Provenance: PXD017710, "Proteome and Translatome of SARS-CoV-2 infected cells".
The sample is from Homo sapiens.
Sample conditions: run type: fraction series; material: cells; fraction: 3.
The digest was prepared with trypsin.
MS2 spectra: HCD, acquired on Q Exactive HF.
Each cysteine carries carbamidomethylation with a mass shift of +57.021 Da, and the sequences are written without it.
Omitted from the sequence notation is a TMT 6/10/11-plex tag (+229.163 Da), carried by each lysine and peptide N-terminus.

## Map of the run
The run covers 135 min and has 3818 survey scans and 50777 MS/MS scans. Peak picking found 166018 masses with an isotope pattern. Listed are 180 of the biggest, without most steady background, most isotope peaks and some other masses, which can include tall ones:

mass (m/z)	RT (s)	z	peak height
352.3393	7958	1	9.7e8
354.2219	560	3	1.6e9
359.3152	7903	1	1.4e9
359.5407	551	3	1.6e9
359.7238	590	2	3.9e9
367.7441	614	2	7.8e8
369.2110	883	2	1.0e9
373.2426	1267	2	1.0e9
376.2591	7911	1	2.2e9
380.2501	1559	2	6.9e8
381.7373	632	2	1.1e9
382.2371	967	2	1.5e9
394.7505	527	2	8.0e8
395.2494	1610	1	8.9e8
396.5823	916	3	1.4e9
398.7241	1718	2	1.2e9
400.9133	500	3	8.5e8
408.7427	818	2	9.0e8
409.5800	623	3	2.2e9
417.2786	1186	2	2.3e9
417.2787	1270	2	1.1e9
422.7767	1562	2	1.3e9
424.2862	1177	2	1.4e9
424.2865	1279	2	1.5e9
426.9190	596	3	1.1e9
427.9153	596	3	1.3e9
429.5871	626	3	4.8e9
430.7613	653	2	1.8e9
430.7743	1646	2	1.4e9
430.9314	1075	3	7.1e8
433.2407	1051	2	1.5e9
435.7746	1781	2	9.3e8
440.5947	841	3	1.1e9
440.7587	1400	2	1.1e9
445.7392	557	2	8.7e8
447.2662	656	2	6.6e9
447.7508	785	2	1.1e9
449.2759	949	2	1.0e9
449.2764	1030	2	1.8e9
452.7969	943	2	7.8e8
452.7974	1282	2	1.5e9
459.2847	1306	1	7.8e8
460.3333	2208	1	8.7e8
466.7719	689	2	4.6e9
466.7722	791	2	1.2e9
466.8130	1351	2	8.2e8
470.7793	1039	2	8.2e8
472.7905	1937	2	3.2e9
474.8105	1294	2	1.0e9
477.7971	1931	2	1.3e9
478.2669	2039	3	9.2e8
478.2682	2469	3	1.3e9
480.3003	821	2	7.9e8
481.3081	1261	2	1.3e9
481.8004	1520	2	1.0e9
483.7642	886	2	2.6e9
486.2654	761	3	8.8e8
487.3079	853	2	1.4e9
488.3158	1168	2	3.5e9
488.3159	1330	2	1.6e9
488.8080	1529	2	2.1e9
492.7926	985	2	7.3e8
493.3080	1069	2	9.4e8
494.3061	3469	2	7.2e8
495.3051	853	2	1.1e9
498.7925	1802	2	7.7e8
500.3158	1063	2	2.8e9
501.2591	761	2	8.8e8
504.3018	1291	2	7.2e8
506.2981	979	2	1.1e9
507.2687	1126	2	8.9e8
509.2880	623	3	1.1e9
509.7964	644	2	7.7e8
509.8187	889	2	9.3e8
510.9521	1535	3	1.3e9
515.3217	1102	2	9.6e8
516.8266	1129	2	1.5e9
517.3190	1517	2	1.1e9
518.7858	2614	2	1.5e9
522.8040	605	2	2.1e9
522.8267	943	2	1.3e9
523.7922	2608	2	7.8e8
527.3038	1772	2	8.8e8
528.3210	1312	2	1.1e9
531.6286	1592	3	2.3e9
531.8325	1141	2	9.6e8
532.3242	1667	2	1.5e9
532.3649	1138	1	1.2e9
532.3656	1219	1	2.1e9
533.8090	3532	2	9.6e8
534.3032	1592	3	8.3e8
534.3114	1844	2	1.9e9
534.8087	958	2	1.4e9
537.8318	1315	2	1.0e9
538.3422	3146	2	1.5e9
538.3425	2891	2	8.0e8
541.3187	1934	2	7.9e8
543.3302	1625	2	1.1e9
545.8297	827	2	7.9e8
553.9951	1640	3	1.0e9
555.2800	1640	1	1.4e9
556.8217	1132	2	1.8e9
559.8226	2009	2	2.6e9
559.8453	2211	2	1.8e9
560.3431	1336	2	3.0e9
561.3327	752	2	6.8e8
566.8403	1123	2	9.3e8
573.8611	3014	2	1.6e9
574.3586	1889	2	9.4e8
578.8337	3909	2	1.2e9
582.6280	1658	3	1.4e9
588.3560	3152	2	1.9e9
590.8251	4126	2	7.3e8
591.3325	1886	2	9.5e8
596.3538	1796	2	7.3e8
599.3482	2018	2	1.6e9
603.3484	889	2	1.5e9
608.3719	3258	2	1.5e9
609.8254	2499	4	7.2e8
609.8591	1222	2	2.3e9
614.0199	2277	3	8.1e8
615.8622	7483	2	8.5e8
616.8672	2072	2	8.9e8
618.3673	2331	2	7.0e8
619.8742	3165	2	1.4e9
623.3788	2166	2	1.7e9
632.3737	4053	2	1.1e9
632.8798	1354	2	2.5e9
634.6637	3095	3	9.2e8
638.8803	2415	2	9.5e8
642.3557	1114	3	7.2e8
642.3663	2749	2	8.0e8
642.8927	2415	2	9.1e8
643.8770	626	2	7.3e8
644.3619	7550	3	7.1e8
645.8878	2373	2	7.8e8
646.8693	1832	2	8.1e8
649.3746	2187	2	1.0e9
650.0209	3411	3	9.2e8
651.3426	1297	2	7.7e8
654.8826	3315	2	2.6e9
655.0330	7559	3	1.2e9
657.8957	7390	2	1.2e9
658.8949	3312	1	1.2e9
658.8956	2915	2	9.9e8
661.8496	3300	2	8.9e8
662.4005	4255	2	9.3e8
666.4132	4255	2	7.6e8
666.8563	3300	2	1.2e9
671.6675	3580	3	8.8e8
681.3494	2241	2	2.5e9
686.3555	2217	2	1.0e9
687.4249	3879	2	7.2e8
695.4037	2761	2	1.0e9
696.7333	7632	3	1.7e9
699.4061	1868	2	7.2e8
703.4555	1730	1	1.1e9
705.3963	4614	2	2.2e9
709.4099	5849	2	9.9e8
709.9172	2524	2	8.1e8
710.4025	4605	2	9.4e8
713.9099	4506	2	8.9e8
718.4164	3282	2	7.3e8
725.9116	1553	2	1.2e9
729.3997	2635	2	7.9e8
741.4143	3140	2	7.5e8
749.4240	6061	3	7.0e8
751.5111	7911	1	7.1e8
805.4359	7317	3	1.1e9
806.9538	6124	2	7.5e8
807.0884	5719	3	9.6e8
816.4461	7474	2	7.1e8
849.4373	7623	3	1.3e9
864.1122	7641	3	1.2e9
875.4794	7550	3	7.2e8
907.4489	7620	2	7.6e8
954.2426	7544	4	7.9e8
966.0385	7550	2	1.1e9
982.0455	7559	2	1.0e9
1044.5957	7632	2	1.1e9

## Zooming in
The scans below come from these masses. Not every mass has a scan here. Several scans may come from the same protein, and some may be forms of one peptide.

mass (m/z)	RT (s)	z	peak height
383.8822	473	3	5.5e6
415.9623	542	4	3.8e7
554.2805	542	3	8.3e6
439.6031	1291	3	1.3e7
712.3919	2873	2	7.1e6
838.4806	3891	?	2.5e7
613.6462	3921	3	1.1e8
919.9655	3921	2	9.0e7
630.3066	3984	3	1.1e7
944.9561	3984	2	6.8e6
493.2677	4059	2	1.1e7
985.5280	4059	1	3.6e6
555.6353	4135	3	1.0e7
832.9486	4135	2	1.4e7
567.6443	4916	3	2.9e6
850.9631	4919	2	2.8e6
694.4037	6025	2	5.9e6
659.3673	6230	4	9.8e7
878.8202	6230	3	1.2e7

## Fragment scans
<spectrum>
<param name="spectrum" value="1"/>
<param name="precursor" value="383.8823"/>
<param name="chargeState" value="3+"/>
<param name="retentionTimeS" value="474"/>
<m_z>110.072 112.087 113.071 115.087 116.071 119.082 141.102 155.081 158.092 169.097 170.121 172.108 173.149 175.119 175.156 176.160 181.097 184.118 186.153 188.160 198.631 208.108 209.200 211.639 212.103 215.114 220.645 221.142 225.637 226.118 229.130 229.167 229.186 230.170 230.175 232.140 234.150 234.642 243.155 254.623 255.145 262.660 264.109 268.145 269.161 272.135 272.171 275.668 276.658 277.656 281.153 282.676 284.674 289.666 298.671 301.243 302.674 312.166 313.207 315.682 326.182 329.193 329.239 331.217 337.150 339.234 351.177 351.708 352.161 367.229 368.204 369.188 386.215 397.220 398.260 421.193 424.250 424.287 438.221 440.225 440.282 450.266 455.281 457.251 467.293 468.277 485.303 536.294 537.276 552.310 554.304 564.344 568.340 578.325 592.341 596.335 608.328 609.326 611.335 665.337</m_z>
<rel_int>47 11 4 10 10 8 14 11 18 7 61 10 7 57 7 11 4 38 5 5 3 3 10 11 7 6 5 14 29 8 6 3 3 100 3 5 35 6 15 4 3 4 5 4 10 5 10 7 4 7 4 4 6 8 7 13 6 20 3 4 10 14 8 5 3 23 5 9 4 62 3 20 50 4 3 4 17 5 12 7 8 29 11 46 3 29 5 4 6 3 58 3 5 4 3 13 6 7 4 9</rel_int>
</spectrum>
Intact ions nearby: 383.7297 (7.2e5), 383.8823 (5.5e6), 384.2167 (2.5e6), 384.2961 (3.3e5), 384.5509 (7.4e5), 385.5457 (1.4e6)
Peptide call: HTQPAGPGR [confident, 99%]
From: RBBP8 N-terminal-like protein (RBBP8NL, Q8NC74)
Ions assigned:
ion	m/z
y(1)	175.119
y(2)	232.140
y(3)	329.193
y(4)	386.215
y(5)	457.251
y(5)²⁺	229.130
y(6)	554.304
y(6)²⁺	277.656
b(1)	367.229
b(1)²⁺	184.118
b(2)	468.277
b(2)²⁺	234.642
b(3)	596.335
b(3)²⁺	298.671
y(1)-NH3	158.092
y(2)-NH3	215.114
y(3)-NH3	312.166
y(4)-H2O	368.204
y(4)-NH3	369.188
y(5)-NH3	440.225
y(6)-NH3	537.276
y(7)-NH3	665.337
b(2)-H2O	450.266
b(2)-H2O²⁺	225.637
b(3)-H2O	578.325
b(3)-H2O²⁺	289.666
a(1)	339.234
a(2)	440.282
a(3)	568.340
internal PA-CO	141.102
internal GP	155.081
internal PA	169.097
internal GPG	212.103
internal QP	226.118
imm(H)	110.072
imm(R-NH3)	112.087
whole tag	230.170

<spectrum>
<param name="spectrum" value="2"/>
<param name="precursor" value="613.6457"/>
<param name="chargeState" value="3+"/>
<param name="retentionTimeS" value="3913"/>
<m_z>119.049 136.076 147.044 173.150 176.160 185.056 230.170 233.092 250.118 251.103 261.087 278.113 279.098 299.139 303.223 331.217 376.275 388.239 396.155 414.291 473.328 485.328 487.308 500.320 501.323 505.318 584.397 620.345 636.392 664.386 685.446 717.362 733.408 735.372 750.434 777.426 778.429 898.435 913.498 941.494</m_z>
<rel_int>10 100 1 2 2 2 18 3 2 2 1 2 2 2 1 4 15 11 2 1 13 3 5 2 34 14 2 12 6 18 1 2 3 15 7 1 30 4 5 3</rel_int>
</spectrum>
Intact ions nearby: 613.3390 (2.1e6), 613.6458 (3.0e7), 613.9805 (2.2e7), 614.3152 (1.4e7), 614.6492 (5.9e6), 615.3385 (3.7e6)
Peptide call: TGLYNYYDDEK [confident, 99%]
From: Serpin H1 (SERPINH1, P50454)
Ions assigned:
ion	m/z
y(1)	376.275
y(2)	505.318
y(3)	620.345
y(4)	735.372
y(5)	898.435
b(1)	331.217
b(2)	388.239
b(3)	501.323
b(4)	664.386
b(5)	778.429
b(6)	941.494
y(2)-H2O	487.308
y(4)-H2O	717.362
a(1)	303.223
a(3)	473.328
a(4)	636.392
a(5)	750.434
a(6)	913.498
internal YN-CO	250.118
internal YD-CO	251.103
internal YN	278.113
internal YD	279.098
imm(Y)	136.076
whole tag	230.170

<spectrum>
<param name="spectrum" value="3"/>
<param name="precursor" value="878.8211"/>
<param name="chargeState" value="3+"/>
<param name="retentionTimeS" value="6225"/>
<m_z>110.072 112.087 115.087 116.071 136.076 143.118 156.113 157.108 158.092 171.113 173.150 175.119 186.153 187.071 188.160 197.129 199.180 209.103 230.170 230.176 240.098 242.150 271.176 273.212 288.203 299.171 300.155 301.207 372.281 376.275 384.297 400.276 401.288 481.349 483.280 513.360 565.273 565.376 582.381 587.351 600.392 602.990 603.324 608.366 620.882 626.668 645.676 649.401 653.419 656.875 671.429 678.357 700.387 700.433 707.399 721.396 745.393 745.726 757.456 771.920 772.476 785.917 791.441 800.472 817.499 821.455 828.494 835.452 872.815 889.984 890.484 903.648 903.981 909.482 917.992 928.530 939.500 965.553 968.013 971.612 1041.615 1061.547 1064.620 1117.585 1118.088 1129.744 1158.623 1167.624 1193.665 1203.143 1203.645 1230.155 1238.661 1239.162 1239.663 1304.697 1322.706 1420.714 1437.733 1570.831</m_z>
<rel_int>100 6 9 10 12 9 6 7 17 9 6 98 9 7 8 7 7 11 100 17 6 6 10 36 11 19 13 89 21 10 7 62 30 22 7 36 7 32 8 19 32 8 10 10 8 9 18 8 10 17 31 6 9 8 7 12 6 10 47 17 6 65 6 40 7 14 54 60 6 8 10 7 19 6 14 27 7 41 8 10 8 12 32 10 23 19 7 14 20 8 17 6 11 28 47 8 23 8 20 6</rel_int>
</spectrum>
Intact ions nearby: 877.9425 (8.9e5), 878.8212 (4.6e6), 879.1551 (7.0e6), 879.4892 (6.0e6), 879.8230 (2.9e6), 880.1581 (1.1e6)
Peptide call: AVLSAEQLRDEEVHAGLGELLR [confident, 99%]
From: Serpin H1 (SERPINH1, P50454)
Ions assigned:
ion	m/z
y(1)	175.119
y(2)	288.203
y(3)	401.288
y(5)	587.351
y(6)	700.433
y(7)	757.456
y(8)	828.494
y(9)	965.553
y(9)²⁺	483.280
y(10)	1064.620
y(11)	1193.665
y(12)	1322.706
y(13)	1437.733
y(16)²⁺	917.992
y(19)²⁺	1061.547
y(20)²⁺	1118.088
y(20)³⁺	745.726
y(21)²⁺	1167.624
b(1)	301.207
b(2)	400.276
b(3)	513.360
b(4)	600.392
b(5)	671.429
b(6)	800.472
b(7)	928.530
b(8)	1041.615
b(10)²⁺	656.875
b(11)²⁺	721.396
b(12)	1570.831
b(12)²⁺	785.917
b(13)²⁺	835.452
b(14)²⁺	903.981
b(15)²⁺	939.500
b(16)²⁺	968.013
b(19)²⁺	1117.585
y(1)-H2O	157.108
y(1)-NH3	158.092
y(2)-NH3	271.176
y(12)-H2O	1304.697
y(13)-NH3	1420.714
y(16)-NH3²⁺	909.482
y(21)-H2O²⁺	1158.623
b(4)-H2O	582.381
b(5)-H2O	653.419
a(1)	273.212
a(2)	372.281
a(6)	772.476
p-H2O³⁺	872.815
internal GL-CO	143.118
internal GL	171.113
internal GE	187.071
internal HA	209.103
internal QL	242.150
internal AGLG	299.171
internal LGE	300.155
imm(H)	110.072
imm(R-NH3)	112.087
whole tag	230.170

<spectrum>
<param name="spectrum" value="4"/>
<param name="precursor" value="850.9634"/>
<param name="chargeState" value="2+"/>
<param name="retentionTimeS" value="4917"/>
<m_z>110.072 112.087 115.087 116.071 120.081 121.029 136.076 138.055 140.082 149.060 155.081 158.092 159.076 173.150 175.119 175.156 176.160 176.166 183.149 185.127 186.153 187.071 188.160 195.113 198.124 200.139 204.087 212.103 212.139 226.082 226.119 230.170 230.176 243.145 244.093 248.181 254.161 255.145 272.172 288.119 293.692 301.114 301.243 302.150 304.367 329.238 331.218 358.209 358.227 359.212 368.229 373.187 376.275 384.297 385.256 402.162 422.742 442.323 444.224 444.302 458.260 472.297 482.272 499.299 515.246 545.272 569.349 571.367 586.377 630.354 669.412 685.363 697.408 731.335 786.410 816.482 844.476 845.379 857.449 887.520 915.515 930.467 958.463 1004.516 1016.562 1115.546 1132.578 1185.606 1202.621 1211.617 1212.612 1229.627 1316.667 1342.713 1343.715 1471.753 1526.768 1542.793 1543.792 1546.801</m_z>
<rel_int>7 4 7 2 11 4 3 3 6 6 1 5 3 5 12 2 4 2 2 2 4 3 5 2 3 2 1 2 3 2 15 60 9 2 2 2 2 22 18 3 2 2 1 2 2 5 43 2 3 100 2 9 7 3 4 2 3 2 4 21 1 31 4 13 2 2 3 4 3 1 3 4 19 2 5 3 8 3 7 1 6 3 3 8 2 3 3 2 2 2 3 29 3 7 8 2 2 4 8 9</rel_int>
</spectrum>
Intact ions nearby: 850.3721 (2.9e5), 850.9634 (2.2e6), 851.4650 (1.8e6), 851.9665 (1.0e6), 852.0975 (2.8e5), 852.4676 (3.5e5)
Peptide call: ELPQFATGENLPR [confident, 99%]
From: Apoptosis inhibitor 5 (API5, Q9BZZ5)
Ions assigned:
ion	m/z
y(1)	175.119
y(2)	272.172
y(3)	385.256
y(4)	499.299
y(6)	685.363
y(7)	786.410
y(8)	857.449
y(9)	1004.516
y(10)	1132.578
y(11)	1229.627
y(12)	1342.713
b(1)	359.212
b(2)	472.297
b(3)	569.349
b(4)	697.408
b(5)	844.476
b(6)	915.515
b(7)	1016.562
b(9)	1202.621
b(10)	1316.667
y(1)-NH3	158.092
y(2)-H2O	254.161
y(2)-NH3	255.145
y(3)-NH3	368.229
y(4)-NH3	482.272
y(10)-NH3	1115.546
y(11)-H2O	1211.617
y(11)-NH3	1212.612
b(9)-NH3	1185.606
a(1)	331.218
a(2)	444.302
a(4)	669.412
a(5)	816.482
a(6)	887.520
internal TG	159.076
internal GE	187.071
internal PQ-CO	198.124
internal EN-H2O	226.082
internal PQ	226.119
internal EN	244.093
internal TGE	288.119
internal GEN	301.114
internal PQF	373.187
internal TGEN	402.162
internal PQFA	444.224
internal PQFAT	545.272
imm(R-NH3)	112.087
imm(F)	120.081
whole tag	230.170
y(12) iso1	1343.715

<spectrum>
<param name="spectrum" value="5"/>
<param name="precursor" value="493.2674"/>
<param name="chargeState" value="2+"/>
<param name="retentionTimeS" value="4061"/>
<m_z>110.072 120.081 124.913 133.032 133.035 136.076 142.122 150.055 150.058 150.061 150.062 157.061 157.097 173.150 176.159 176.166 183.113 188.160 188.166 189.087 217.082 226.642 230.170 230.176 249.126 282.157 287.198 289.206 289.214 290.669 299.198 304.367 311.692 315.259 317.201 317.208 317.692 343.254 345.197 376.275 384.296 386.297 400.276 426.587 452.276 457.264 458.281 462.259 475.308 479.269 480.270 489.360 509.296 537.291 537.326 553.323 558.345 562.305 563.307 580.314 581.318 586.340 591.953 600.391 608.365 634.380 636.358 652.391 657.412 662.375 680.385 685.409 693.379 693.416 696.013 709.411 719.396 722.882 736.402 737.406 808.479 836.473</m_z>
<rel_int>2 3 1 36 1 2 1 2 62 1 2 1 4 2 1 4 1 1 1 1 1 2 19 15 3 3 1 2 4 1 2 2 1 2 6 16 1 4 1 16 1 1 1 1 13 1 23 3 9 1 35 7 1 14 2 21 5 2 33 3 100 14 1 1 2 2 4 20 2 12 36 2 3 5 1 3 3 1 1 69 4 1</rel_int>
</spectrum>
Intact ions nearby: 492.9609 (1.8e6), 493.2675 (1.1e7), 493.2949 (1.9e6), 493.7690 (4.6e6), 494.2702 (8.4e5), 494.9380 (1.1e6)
Peptide call: SYTVGVM [confident, 98%]
From: Serpin H1 (SERPINH1, P50454)
Ions assigned:
ion	m/z
y(1)	150.058
y(2)	249.126
b(1)	317.201
b(2)	480.270
b(3)	581.318
b(4)	680.385
b(5)	737.406
b(6)	836.473
b(2)-H2O	462.259
b(3)-H2O	563.307
b(4)-H2O	662.375
b(5)-H2O	719.396
a(1)	289.206
a(2)	452.276
a(3)	553.323
a(4)	652.391
a(5)	709.411
a(6)	808.479
internal VG	157.097
imm(Y)	136.076
whole tag	230.170

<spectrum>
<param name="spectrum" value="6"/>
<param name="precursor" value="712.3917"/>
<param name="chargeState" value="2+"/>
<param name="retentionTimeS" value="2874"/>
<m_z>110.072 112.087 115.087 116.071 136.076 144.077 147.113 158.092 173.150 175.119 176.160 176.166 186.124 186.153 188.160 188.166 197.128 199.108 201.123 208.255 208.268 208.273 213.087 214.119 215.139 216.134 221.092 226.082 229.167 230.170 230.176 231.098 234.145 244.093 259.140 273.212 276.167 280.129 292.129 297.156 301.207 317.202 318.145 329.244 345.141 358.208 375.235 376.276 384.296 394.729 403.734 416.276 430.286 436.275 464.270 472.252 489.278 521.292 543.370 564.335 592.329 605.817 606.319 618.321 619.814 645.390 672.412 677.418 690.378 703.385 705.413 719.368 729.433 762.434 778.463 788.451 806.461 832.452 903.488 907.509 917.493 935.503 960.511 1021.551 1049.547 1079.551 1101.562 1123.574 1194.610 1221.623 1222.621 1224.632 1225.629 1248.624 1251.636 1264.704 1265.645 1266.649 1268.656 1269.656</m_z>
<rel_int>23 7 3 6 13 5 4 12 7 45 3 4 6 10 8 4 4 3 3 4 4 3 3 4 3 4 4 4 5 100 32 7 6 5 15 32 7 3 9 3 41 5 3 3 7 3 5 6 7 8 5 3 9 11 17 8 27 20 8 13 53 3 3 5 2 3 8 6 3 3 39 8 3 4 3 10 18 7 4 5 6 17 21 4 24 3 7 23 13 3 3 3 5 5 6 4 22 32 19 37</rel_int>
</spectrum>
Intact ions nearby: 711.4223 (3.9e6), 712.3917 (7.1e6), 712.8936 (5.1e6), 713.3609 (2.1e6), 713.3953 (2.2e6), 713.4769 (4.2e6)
Peptide call: AYGALTENVTR [confident, 99%]
From: Mitogen-activated protein kinase kinase kinase 2 (MAP3K2, Q9Y2U5)
Ions assigned:
ion	m/z
y(1)	175.119
y(2)	276.167
y(3)	375.235
y(4)	489.278
y(5)	618.321
y(6)	719.368
y(7)	832.452
y(8)	903.488
y(9)	960.511
y(10)	1123.574
b(1)	301.207
b(2)	464.270
b(3)	521.292
b(4)	592.329
b(5)	705.413
b(6)	806.461
b(7)	935.503
b(8)	1049.547
y(1)-NH3	158.092
y(2)-NH3	259.140
y(3)-NH3	358.208
y(4)-NH3	472.252
b(6)-H2O	788.451
b(7)-H2O	917.493
a(1)	273.212
a(2)	436.275
a(4)	564.335
a(5)	677.418
a(6)	778.463
a(7)	907.509
a(8)	1021.551
p-H2O²⁺	703.385
internal NV-CO	186.124
internal LT-H2O	197.128
internal VT	201.123
internal TE-H2O	213.087
internal NV	214.119
internal LT	215.139
internal YG	221.092
internal EN-H2O	226.082
internal TE	231.098
internal EN	244.093
internal YGA	292.129
internal TEN	345.141
imm(R-NH3)	112.087
imm(Y)	136.076
whole tag	230.170

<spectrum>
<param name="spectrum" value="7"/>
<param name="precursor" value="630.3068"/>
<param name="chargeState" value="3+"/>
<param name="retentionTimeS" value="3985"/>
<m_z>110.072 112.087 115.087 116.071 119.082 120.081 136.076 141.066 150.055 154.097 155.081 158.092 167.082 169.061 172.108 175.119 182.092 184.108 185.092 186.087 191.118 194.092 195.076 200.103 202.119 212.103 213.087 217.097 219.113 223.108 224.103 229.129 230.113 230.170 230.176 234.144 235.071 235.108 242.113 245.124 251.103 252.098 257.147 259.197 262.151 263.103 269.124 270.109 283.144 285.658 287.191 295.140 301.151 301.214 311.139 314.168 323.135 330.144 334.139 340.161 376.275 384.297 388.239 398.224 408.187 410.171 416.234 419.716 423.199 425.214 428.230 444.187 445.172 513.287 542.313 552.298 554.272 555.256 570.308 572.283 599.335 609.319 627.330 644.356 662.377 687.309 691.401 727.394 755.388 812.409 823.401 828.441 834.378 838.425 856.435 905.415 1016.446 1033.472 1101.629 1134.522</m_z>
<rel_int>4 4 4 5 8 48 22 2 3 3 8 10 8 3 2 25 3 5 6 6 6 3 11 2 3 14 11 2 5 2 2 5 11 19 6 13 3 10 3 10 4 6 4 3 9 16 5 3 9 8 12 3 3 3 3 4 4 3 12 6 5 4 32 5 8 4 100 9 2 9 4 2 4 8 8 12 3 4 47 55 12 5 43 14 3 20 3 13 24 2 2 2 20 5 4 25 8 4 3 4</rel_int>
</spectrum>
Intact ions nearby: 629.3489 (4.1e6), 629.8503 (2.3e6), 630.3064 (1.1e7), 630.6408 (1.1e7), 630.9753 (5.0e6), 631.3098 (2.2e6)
Peptide call: GEPGGQTQAFDFYSR [confident, 99%]
From: Phenazine biosynthesis-like domain-containing protein (PBLD, P30039)
Ions assigned:
ion	m/z
y(1)	175.119
y(2)	262.151
y(3)	425.214
y(4)	572.283
y(5)	687.309
y(6)	834.378
y(7)	905.415
y(8)	1033.472
y(9)	1134.522
b(1)	287.191
b(2)	416.234
b(3)	513.287
b(4)	570.308
b(5)	627.330
b(6)	755.388
b(7)	856.435
y(1)-NH3	158.092
y(2)-NH3	245.124
y(3)-NH3	408.187
y(4)-H2O	554.272
y(4)-NH3	555.256
y(8)-NH3	1016.446
b(2)-H2O	398.224
b(4)-H2O	552.298
b(5)-H2O	609.319
b(7)-H2O	838.425
a(1)	259.197
a(2)	388.239
a(4)	542.313
a(5)	599.335
a(6)	727.394
a(7)	828.441
internal PG	155.081
internal QA-CO	172.108
internal GQ	186.087
internal AF-CO	191.118
internal QA	200.103
internal QT-CO	202.119
internal PGG	212.103
internal AF	219.113
internal YS-CO	223.108
internal QT	230.113
internal FD-CO	235.108
internal YS	251.103
internal FD	263.103
internal FY-CO	283.144
internal TQA	301.151
internal FY	311.139
internal AFD	334.139
internal PGGQ	340.161
internal FDF	410.171
imm(R-NH3)	112.087
imm(F)	120.081
imm(Y)	136.076
whole tag	230.170

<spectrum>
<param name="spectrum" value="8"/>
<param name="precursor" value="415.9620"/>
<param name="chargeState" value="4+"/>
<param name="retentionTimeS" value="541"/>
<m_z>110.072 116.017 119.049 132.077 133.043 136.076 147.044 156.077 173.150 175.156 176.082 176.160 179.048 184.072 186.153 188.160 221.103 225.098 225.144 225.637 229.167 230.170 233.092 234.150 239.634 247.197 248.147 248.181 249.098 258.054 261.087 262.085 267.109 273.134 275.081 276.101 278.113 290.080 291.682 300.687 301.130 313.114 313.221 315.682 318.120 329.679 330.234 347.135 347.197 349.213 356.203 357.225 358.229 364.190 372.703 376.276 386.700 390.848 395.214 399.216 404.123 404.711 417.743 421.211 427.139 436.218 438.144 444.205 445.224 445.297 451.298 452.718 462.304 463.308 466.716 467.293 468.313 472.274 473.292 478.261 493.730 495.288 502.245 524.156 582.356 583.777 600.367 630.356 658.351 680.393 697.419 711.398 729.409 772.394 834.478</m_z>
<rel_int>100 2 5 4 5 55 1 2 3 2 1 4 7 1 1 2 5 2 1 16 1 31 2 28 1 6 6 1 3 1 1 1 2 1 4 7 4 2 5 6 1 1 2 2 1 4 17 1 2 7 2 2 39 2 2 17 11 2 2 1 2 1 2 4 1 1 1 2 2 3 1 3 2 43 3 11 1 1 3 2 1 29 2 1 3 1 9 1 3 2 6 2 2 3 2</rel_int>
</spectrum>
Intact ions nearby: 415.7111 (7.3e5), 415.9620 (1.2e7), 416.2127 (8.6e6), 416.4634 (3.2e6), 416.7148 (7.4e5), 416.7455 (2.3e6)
Peptide call: QHYNCEHSK [confident, 99%]
From: Serpin H1 (SERPINH1, P50454)
Ions assigned:
ion	m/z
y(1)	376.276
y(2)	463.308
y(3)	600.367
y(3)²⁺	300.687
y(4)	729.409
y(5)²⁺	445.224
y(6)²⁺	502.245
y(7)²⁺	583.777
b(1)	358.229
b(2)	495.288
b(2)²⁺	248.147
b(3)	658.351
b(3)²⁺	329.679
b(4)	772.394
b(4)²⁺	386.700
b(5)²⁺	466.716
y(2)-H2O	445.297
y(3)-H2O	582.356
y(3)-H2O²⁺	291.682
y(4)-H2O	711.398
y(4)-H2O²⁺	356.203
y(5)-H2O²⁺	436.218
y(6)-NH3²⁺	493.730
b(2)-NH3	478.261
b(2)-NH3²⁺	239.634
a(1)	330.234
a(2)	467.293
a(3)	630.356
internal HS	225.098
internal EH-H2O	249.098
internal CE-CO	262.085
internal EH	267.109
internal HY-CO	273.134
internal NC	275.081
internal YN	278.113
internal CE	290.080
internal HY	301.130
internal NCE	404.123
internal CEH	427.139
internal YNC	438.144
imm(H)	110.072
imm(C(cam))	133.043
imm(Y)	136.076
whole tag	230.170

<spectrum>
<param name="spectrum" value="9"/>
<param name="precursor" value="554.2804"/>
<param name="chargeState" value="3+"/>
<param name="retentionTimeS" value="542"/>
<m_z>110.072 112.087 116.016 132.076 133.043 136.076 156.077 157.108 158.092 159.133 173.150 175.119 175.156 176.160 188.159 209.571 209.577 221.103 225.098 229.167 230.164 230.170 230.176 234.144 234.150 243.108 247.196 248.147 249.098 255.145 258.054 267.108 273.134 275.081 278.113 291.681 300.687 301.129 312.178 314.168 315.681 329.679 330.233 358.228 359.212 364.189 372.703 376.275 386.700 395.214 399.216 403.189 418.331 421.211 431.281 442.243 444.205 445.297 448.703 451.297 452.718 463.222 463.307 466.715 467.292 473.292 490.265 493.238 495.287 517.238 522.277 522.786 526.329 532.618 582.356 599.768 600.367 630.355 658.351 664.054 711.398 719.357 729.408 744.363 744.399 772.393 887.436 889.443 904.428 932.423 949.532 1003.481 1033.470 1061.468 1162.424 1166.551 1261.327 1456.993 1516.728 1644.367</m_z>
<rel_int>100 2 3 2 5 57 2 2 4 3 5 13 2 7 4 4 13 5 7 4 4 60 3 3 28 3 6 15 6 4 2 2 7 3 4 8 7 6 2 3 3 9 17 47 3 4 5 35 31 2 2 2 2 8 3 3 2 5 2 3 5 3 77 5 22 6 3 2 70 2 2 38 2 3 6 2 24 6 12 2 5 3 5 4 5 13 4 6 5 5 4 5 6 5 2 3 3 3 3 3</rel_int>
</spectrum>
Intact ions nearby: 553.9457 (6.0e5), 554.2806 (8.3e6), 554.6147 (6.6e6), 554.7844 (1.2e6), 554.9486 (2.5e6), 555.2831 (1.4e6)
The same neutral mass as scan 8, at another charge and at about the same time. Recurring here: scan 8's b(4), b(4)²⁺, b(5)²⁺, y(1), y(2), y(3), y(3)²⁺ and y(4).
Peptide call: QHYNCEHSK [confident, 99%]
From: Serpin H1 (SERPINH1, P50454)
Ions assigned:
ion	m/z
y(1)	376.275
y(2)	463.307
y(3)	600.367
y(3)²⁺	300.687
y(4)	729.408
y(5)	889.443
y(6)	1003.481
y(7)	1166.551
b(1)	358.228
b(2)	495.287
b(2)²⁺	248.147
b(3)	658.351
b(3)²⁺	329.679
b(4)	772.393
b(4)²⁺	386.700
b(5)	932.423
b(5)²⁺	466.715
b(6)	1061.468
b(7)²⁺	599.768
y(2)-H2O	445.297
y(3)-H2O	582.356
y(3)-H2O²⁺	291.681
y(4)-H2O	711.398
y(6)-H2O²⁺	493.238
a(1)	330.233
a(2)	467.292
a(3)	630.355
a(4)	744.399
a(5)	904.428
a(6)	1033.470
internal HS	225.098
internal EH-H2O	249.098
internal EH	267.108
internal HY-CO	273.134
internal NC	275.081
internal YN	278.113
internal HY	301.129
imm(H)	110.072
imm(C(cam))	133.043
imm(Y)	136.076
whole tag	230.170

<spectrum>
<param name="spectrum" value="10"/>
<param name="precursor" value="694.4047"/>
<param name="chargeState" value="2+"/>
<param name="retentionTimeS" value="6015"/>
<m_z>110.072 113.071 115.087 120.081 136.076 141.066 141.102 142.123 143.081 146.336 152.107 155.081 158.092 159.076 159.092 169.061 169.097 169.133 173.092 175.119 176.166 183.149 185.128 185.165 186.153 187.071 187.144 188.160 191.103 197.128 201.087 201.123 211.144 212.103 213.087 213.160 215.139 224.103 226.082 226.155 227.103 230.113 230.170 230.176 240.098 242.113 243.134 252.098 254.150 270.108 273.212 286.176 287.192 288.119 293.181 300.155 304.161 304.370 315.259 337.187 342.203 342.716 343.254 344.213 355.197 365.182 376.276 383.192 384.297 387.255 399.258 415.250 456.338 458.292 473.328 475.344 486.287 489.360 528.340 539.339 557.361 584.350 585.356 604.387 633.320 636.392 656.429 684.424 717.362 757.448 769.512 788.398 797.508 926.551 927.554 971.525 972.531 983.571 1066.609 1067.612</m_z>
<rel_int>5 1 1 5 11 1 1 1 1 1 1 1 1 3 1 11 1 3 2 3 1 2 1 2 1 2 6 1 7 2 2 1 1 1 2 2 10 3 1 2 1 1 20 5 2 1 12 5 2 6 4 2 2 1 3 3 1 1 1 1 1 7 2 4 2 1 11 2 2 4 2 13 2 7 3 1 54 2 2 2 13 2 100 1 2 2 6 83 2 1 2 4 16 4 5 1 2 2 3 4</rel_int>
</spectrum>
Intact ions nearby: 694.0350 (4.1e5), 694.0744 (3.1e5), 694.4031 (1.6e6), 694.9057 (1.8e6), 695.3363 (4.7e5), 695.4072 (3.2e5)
Peptide call: GGAAVVLEGTLTA [confident, 99%]
From: Phenazine biosynthesis-like domain-containing protein (PBLD, P30039)
Ions assigned:
ion	m/z
y(2)	191.103
b(1)	287.192
b(2)	344.213
b(3)	415.250
b(4)	486.287
b(5)	585.356
b(6)	684.424
b(7)	797.508
b(8)	926.551
b(9)	983.571
y(2)-H2O	173.092
y(3)-H2O	286.176
b(10)-H2O	1066.609
a(3)	387.255
a(4)	458.292
a(5)	557.361
a(6)	656.429
a(7)	769.512
internal AA-CO	115.087
internal GT-H2O	141.066
internal AA	143.081
internal GT	159.076
internal EG-H2O	169.061
internal VL-CO	185.165
internal EG	187.071
internal TL-CO	187.144
internal TL-H2O	197.128
internal VL	213.160
internal TL	215.139
internal LE	243.134
internal EGT-H2O	270.108
internal EGT	288.119
internal LEG	300.155
internal VLE	342.203
whole tag	230.170
b(8) iso1	927.554

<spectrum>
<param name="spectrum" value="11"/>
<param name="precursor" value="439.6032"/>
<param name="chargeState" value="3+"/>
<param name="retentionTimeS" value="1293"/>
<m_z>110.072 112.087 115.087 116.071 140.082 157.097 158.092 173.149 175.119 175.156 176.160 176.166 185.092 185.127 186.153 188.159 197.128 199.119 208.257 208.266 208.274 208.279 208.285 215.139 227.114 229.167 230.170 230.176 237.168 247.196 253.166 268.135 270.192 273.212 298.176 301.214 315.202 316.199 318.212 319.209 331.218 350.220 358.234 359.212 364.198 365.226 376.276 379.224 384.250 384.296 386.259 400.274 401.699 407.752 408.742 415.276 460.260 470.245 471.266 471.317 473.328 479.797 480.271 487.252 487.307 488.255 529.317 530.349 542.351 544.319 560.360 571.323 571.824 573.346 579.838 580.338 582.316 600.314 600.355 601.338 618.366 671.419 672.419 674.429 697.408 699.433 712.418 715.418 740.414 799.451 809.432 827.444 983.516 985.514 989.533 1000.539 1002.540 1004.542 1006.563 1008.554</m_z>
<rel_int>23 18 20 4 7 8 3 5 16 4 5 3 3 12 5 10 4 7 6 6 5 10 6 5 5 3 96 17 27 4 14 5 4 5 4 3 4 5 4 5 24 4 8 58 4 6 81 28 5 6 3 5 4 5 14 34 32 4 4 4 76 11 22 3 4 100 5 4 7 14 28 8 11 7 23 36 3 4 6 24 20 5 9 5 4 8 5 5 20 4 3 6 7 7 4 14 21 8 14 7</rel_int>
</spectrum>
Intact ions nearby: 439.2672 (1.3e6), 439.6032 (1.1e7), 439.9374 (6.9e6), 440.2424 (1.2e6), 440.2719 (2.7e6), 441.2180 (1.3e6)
Peptide call: EELRSPK [confident, 99%]
From: Serpin H1 (SERPINH1, P50454)
Ions assigned:
ion	m/z
y(1)	376.276
y(2)	473.328
y(2)²⁺	237.168
y(3)	560.360
y(5)²⁺	415.276
y(6)²⁺	479.797
b(1)	359.212
b(2)	488.255
b(3)	601.338
b(4)²⁺	379.224
b(6)²⁺	471.266
y(3)-H2O	542.351
y(4)-NH3	699.433
y(4)-NH3²⁺	350.220
b(2)-H2O	470.245
b(4)-NH3	740.414
b(5)-NH3	827.444
a(1)	331.218
a(2)	460.260
a(3)	573.346
internal SP-CO	157.097
internal SP	185.092
internal LR	270.192
imm(R-NH3)	112.087
whole tag	230.170

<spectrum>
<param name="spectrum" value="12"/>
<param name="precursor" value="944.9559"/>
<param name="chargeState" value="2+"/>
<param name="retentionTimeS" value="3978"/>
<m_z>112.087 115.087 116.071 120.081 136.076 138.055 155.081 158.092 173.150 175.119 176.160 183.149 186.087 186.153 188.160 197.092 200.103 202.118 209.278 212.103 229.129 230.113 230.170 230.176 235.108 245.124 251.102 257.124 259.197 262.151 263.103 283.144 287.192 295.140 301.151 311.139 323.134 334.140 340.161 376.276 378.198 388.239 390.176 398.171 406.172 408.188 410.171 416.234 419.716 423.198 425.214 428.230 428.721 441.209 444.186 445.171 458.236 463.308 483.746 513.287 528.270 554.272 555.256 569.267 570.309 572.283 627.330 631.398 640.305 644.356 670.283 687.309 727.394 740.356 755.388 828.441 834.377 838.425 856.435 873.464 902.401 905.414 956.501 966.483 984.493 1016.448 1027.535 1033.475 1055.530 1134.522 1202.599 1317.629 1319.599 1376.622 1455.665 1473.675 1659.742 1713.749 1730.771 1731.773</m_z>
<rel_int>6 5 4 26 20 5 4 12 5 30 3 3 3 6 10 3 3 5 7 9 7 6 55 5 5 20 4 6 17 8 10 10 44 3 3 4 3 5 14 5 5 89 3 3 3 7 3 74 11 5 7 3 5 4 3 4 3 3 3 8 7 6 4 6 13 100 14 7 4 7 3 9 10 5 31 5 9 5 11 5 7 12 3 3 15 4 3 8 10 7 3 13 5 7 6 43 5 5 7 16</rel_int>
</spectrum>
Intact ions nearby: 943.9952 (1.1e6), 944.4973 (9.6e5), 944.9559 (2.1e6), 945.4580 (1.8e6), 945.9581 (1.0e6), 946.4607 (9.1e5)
Same neutral mass as scan 7, in a different charge state and at about the same time. Shared peaks include scan 7's y(2), y(3), y(4), y(5), y(6), y(7), y(8) and y(9).
Peptide call: GEPGGQTQAFDFYSR [confident, 99%]
From: Phenazine biosynthesis-like domain-containing protein (PBLD, P30039)
Ions assigned:
ion	m/z
y(1)	175.119
y(2)	262.151
y(3)	425.214
y(4)	572.283
y(5)	687.309
y(6)	834.377
y(7)	905.414
y(8)	1033.475
y(9)	1134.522
y(11)	1319.599
y(12)	1376.622
y(13)	1473.675
b(1)	287.192
b(2)	416.234
b(3)	513.287
b(4)	570.309
b(5)	627.330
b(6)	755.388
b(7)	856.435
b(8)	984.493
b(9)	1055.530
b(10)	1202.599
b(11)	1317.629
y(1)-NH3	158.092
y(2)-NH3	245.124
y(3)-NH3	408.188
y(4)-H2O	554.272
y(4)-NH3	555.256
y(5)-NH3	670.283
y(8)-NH3	1016.448
y(13)-H2O	1455.665
b(7)-H2O	838.425
b(8)-H2O	966.483
a(1)	259.197
a(2)	388.239
a(6)	727.394
a(7)	828.441
a(8)	956.501
a(9)	1027.535
internal PG	155.081
internal GQ	186.087
internal QA	200.103
internal QT-CO	202.118
internal PGG	212.103
internal QT	230.113
internal FD-CO	235.108
internal YS	251.102
internal FD	263.103
internal FY-CO	283.144
internal TQA	301.151
internal FY	311.139
internal AFD	334.140
internal PGGQ	340.161
internal FYS	398.171
internal FDF	410.171
internal PGGQT	441.209
internal PGGQTQ	569.267
imm(R-NH3)	112.087
imm(F)	120.081
imm(Y)	136.076
whole tag	230.170

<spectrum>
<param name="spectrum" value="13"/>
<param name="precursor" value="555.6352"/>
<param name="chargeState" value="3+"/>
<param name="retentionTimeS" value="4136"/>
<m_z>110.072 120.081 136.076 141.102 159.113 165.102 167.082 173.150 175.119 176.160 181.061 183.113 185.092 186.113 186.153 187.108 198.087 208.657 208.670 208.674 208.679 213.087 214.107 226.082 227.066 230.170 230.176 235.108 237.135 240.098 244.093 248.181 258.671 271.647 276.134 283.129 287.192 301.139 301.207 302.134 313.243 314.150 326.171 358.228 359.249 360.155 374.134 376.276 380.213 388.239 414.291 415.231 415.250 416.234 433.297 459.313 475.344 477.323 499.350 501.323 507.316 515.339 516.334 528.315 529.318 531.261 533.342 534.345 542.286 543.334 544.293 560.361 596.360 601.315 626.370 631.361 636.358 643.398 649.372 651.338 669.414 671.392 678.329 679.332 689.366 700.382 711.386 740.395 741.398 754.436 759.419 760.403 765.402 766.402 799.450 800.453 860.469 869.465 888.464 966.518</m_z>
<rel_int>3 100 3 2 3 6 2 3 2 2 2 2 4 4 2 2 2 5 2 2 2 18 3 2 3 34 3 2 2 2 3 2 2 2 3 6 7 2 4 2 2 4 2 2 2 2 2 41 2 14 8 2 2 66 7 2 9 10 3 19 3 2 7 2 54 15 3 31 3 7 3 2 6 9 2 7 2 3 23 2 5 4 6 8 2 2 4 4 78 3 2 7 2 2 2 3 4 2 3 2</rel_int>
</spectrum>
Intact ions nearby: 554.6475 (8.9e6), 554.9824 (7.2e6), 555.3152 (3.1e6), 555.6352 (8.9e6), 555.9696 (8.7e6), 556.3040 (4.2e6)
Peptide call: GELPDFQDGTK [confident, 99%]
From: AH receptor-interacting protein (AIP, O00170)
Ions assigned:
ion	m/z
y(1)	376.276
y(2)	477.323
y(3)	534.345
y(4)	649.372
b(1)	287.192
b(2)	416.234
b(3)	529.318
b(4)	626.370
b(5)	741.398
b(6)	888.464
y(1)-NH3	359.249
y(2)-H2O	459.313
y(3)-H2O	516.334
y(3)-H2O²⁺	258.671
y(4)-H2O	631.361
y(5)-H2O	759.419
y(5)-NH3	760.403
y(5)-H2O²⁺	380.213
a(2)	388.239
a(3)	501.323
a(6)	860.469
internal PD-CO	185.092
internal PD	213.087
internal QD	244.093
internal FQ	276.134
internal LPD	326.171
internal PDF	360.155
imm(F)	120.081
whole tag	230.170
Likely interfering peptide: ALEQQVEEMK [z=3] - b(2) 414.291, y(2) 507.316, b(3) 543.334, y(3) 636.358, b(4) 671.392, y(4) 765.402, b(5) 799.450

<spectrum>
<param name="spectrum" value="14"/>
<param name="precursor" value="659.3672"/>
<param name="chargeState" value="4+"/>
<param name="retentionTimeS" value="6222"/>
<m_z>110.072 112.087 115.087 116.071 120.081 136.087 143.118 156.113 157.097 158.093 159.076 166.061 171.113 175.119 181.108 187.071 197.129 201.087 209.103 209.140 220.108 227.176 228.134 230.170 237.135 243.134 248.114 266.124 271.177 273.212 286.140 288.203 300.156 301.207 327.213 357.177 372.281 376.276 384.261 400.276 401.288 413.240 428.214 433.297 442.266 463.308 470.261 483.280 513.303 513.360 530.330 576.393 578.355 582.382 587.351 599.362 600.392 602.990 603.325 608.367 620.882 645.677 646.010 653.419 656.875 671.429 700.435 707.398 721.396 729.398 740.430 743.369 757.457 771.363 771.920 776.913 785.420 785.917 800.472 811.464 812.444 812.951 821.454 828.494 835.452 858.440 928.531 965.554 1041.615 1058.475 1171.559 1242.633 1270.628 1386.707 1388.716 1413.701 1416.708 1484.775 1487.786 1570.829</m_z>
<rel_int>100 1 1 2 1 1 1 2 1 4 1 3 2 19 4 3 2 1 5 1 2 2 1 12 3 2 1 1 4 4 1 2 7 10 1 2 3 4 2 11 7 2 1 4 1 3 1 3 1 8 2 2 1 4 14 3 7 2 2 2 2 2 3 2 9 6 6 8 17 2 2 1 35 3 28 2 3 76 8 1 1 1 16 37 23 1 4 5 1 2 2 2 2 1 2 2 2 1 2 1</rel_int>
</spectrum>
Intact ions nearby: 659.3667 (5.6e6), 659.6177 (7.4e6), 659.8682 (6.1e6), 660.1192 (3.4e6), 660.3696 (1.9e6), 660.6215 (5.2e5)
The same neutral mass as scan 3, at another charge and at about the same time. Recurring here: scan 3's y(2), y(3), y(5), y(6), y(7), y(8), y(9) and y(9)²⁺.
Peptide call: AVLSAEQLRDEEVHAGLGELLR [confident, 99%]
From: Serpin H1 (SERPINH1, P50454)
Ions assigned:
ion	m/z
y(1)	175.119
y(2)	288.203
y(3)	401.288
y(4)	530.330
y(5)	587.351
y(6)	700.435
y(7)	757.457
y(8)	828.494
y(9)	965.554
y(9)²⁺	483.280
b(1)	301.207
b(2)	400.276
b(3)	513.360
b(4)	600.392
b(5)	671.429
b(6)	800.472
b(7)	928.531
b(8)	1041.615
b(9)²⁺	599.362
b(10)²⁺	656.875
b(11)²⁺	721.396
b(12)	1570.829
b(12)²⁺	785.917
b(13)²⁺	835.452
b(14)³⁺	602.990
b(16)³⁺	645.677
y(1)-NH3	158.093
y(2)-NH3	271.177
y(3)-NH3	384.261
y(4)-NH3	513.303
y(7)-NH3	740.430
y(8)-NH3	811.464
b(4)-H2O	582.382
b(5)-H2O	653.419
b(12)-H2O²⁺	776.913
a(1)	273.212
a(2)	372.281
internal GL-CO	143.118
internal SA	159.076
internal GL	171.113
internal HA-CO	181.108
internal GE	187.071
internal AE	201.087
internal HA	209.103
internal VH-CO	209.140
internal LL	227.176
internal GLG	228.134
internal VH	237.135
internal EL	243.134
internal HAG	266.124
internal LGE	300.156
internal GLGE	357.177
internal LGEL	413.240
imm(H)	110.072
imm(R-NH3)	112.087
whole tag	230.170
b(14)³⁺ iso1	603.325
b(16)³⁺ iso1	646.010

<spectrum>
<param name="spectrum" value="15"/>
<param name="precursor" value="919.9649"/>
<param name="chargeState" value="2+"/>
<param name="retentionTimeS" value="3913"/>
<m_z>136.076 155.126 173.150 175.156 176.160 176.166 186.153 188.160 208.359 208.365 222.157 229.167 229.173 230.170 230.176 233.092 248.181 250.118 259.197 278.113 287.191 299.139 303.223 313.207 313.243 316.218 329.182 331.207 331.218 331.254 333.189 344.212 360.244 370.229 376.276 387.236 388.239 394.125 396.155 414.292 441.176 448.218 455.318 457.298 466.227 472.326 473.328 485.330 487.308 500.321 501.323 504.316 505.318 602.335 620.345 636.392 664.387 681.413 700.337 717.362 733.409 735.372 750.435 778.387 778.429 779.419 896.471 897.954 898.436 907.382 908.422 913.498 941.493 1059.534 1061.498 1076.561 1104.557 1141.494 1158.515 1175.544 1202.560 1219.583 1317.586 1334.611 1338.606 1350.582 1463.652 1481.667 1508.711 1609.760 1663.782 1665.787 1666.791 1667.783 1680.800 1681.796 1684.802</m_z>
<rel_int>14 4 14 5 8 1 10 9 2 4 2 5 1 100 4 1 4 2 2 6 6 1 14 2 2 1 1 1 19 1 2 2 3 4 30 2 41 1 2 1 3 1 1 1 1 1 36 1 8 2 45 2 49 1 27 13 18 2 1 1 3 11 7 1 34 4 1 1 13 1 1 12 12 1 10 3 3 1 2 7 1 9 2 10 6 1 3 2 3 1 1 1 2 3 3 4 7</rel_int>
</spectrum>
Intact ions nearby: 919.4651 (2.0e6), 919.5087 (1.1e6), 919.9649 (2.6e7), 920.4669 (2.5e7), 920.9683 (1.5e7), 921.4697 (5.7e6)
Same neutral mass as scan 2, in a different charge state and at about the same time. Recurring here: that scan's b(4), b(5), b(6), y(1), y(2), y(3), y(4) and y(5).
Peptide call: TGLYNYYDDEK [confident, 99%]
From: Serpin H1 (SERPINH1, P50454)
Ions assigned:
ion	m/z
y(1)	376.276
y(2)	505.318
y(3)	620.345
y(4)	735.372
y(5)	898.436
y(6)	1061.498
y(7)	1175.544
y(8)	1338.606
y(10)	1508.711
b(1)	331.218
b(2)	388.239
b(3)	501.323
b(4)	664.387
b(5)	778.429
b(6)	941.493
b(7)	1104.557
b(8)	1219.583
b(9)	1334.611
b(10)	1463.652
y(2)-H2O	487.308
y(3)-H2O	602.335
y(4)-H2O	717.362
y(7)-NH3	1158.515
b(2)-H2O	370.229
b(8)-NH3	1202.560
b(9)-NH3	1317.586
a(1)	303.223
a(2)	360.244
a(3)	473.328
a(4)	636.392
a(5)	750.435
a(6)	913.498
a(7)	1076.561
internal YN-CO	250.118
internal YN	278.113
internal YDD	394.125
internal YNY	441.176
internal GLYN	448.218
imm(Y)	136.076
whole tag	230.170

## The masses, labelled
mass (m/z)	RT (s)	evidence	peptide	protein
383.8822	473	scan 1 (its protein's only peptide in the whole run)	HTQPAGPGR	RBBP8NL (rests on one peptide)
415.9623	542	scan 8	QHYNCEHSK	SERPINH1
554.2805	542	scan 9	QHYNCEHSK	SERPINH1
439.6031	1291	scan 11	EELRSPK	SERPINH1
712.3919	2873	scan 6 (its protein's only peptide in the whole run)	AYGALTENVTR	MAP3K2 (rests on one peptide)
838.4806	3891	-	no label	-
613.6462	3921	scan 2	TGLYNYYDDEK	SERPINH1
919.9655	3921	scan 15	TGLYNYYDDEK	SERPINH1
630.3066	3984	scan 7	GEPGGQTQAFDFYSR	PBLD
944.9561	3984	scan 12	GEPGGQTQAFDFYSR	PBLD
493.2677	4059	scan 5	SYTVGVM	SERPINH1
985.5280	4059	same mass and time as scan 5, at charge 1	SYTVGVM	SERPINH1
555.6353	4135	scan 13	GELPDFQDGTK	AIP
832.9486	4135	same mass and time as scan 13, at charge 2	GELPDFQDGTK	AIP
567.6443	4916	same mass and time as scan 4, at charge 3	ELPQFATGENLPR	API5
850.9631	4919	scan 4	ELPQFATGENLPR	API5
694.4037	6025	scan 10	GGAAVVLEGTLTA	PBLD
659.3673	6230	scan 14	AVLSAEQLRDEEVHAGLGELLR	SERPINH1
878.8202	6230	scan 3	AVLSAEQLRDEEVHAGLGELLR	SERPINH1

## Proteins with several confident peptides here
- Scans 2, 3, 5, 8, 9, 11, 14 and 15: 5 peptides of Serpin H1 (SERPINH1, P50454). These scans cover residues 95-116, 152-160, 229-235, 240-250 and 374-380 of its 418 residues.
- Scans 7, 10 and 12: 2 peptides of Phenazine biosynthesis-like domain-containing protein (PBLD, P30039). These scans cover residues 202-216 and 276-288 of its 288 residues.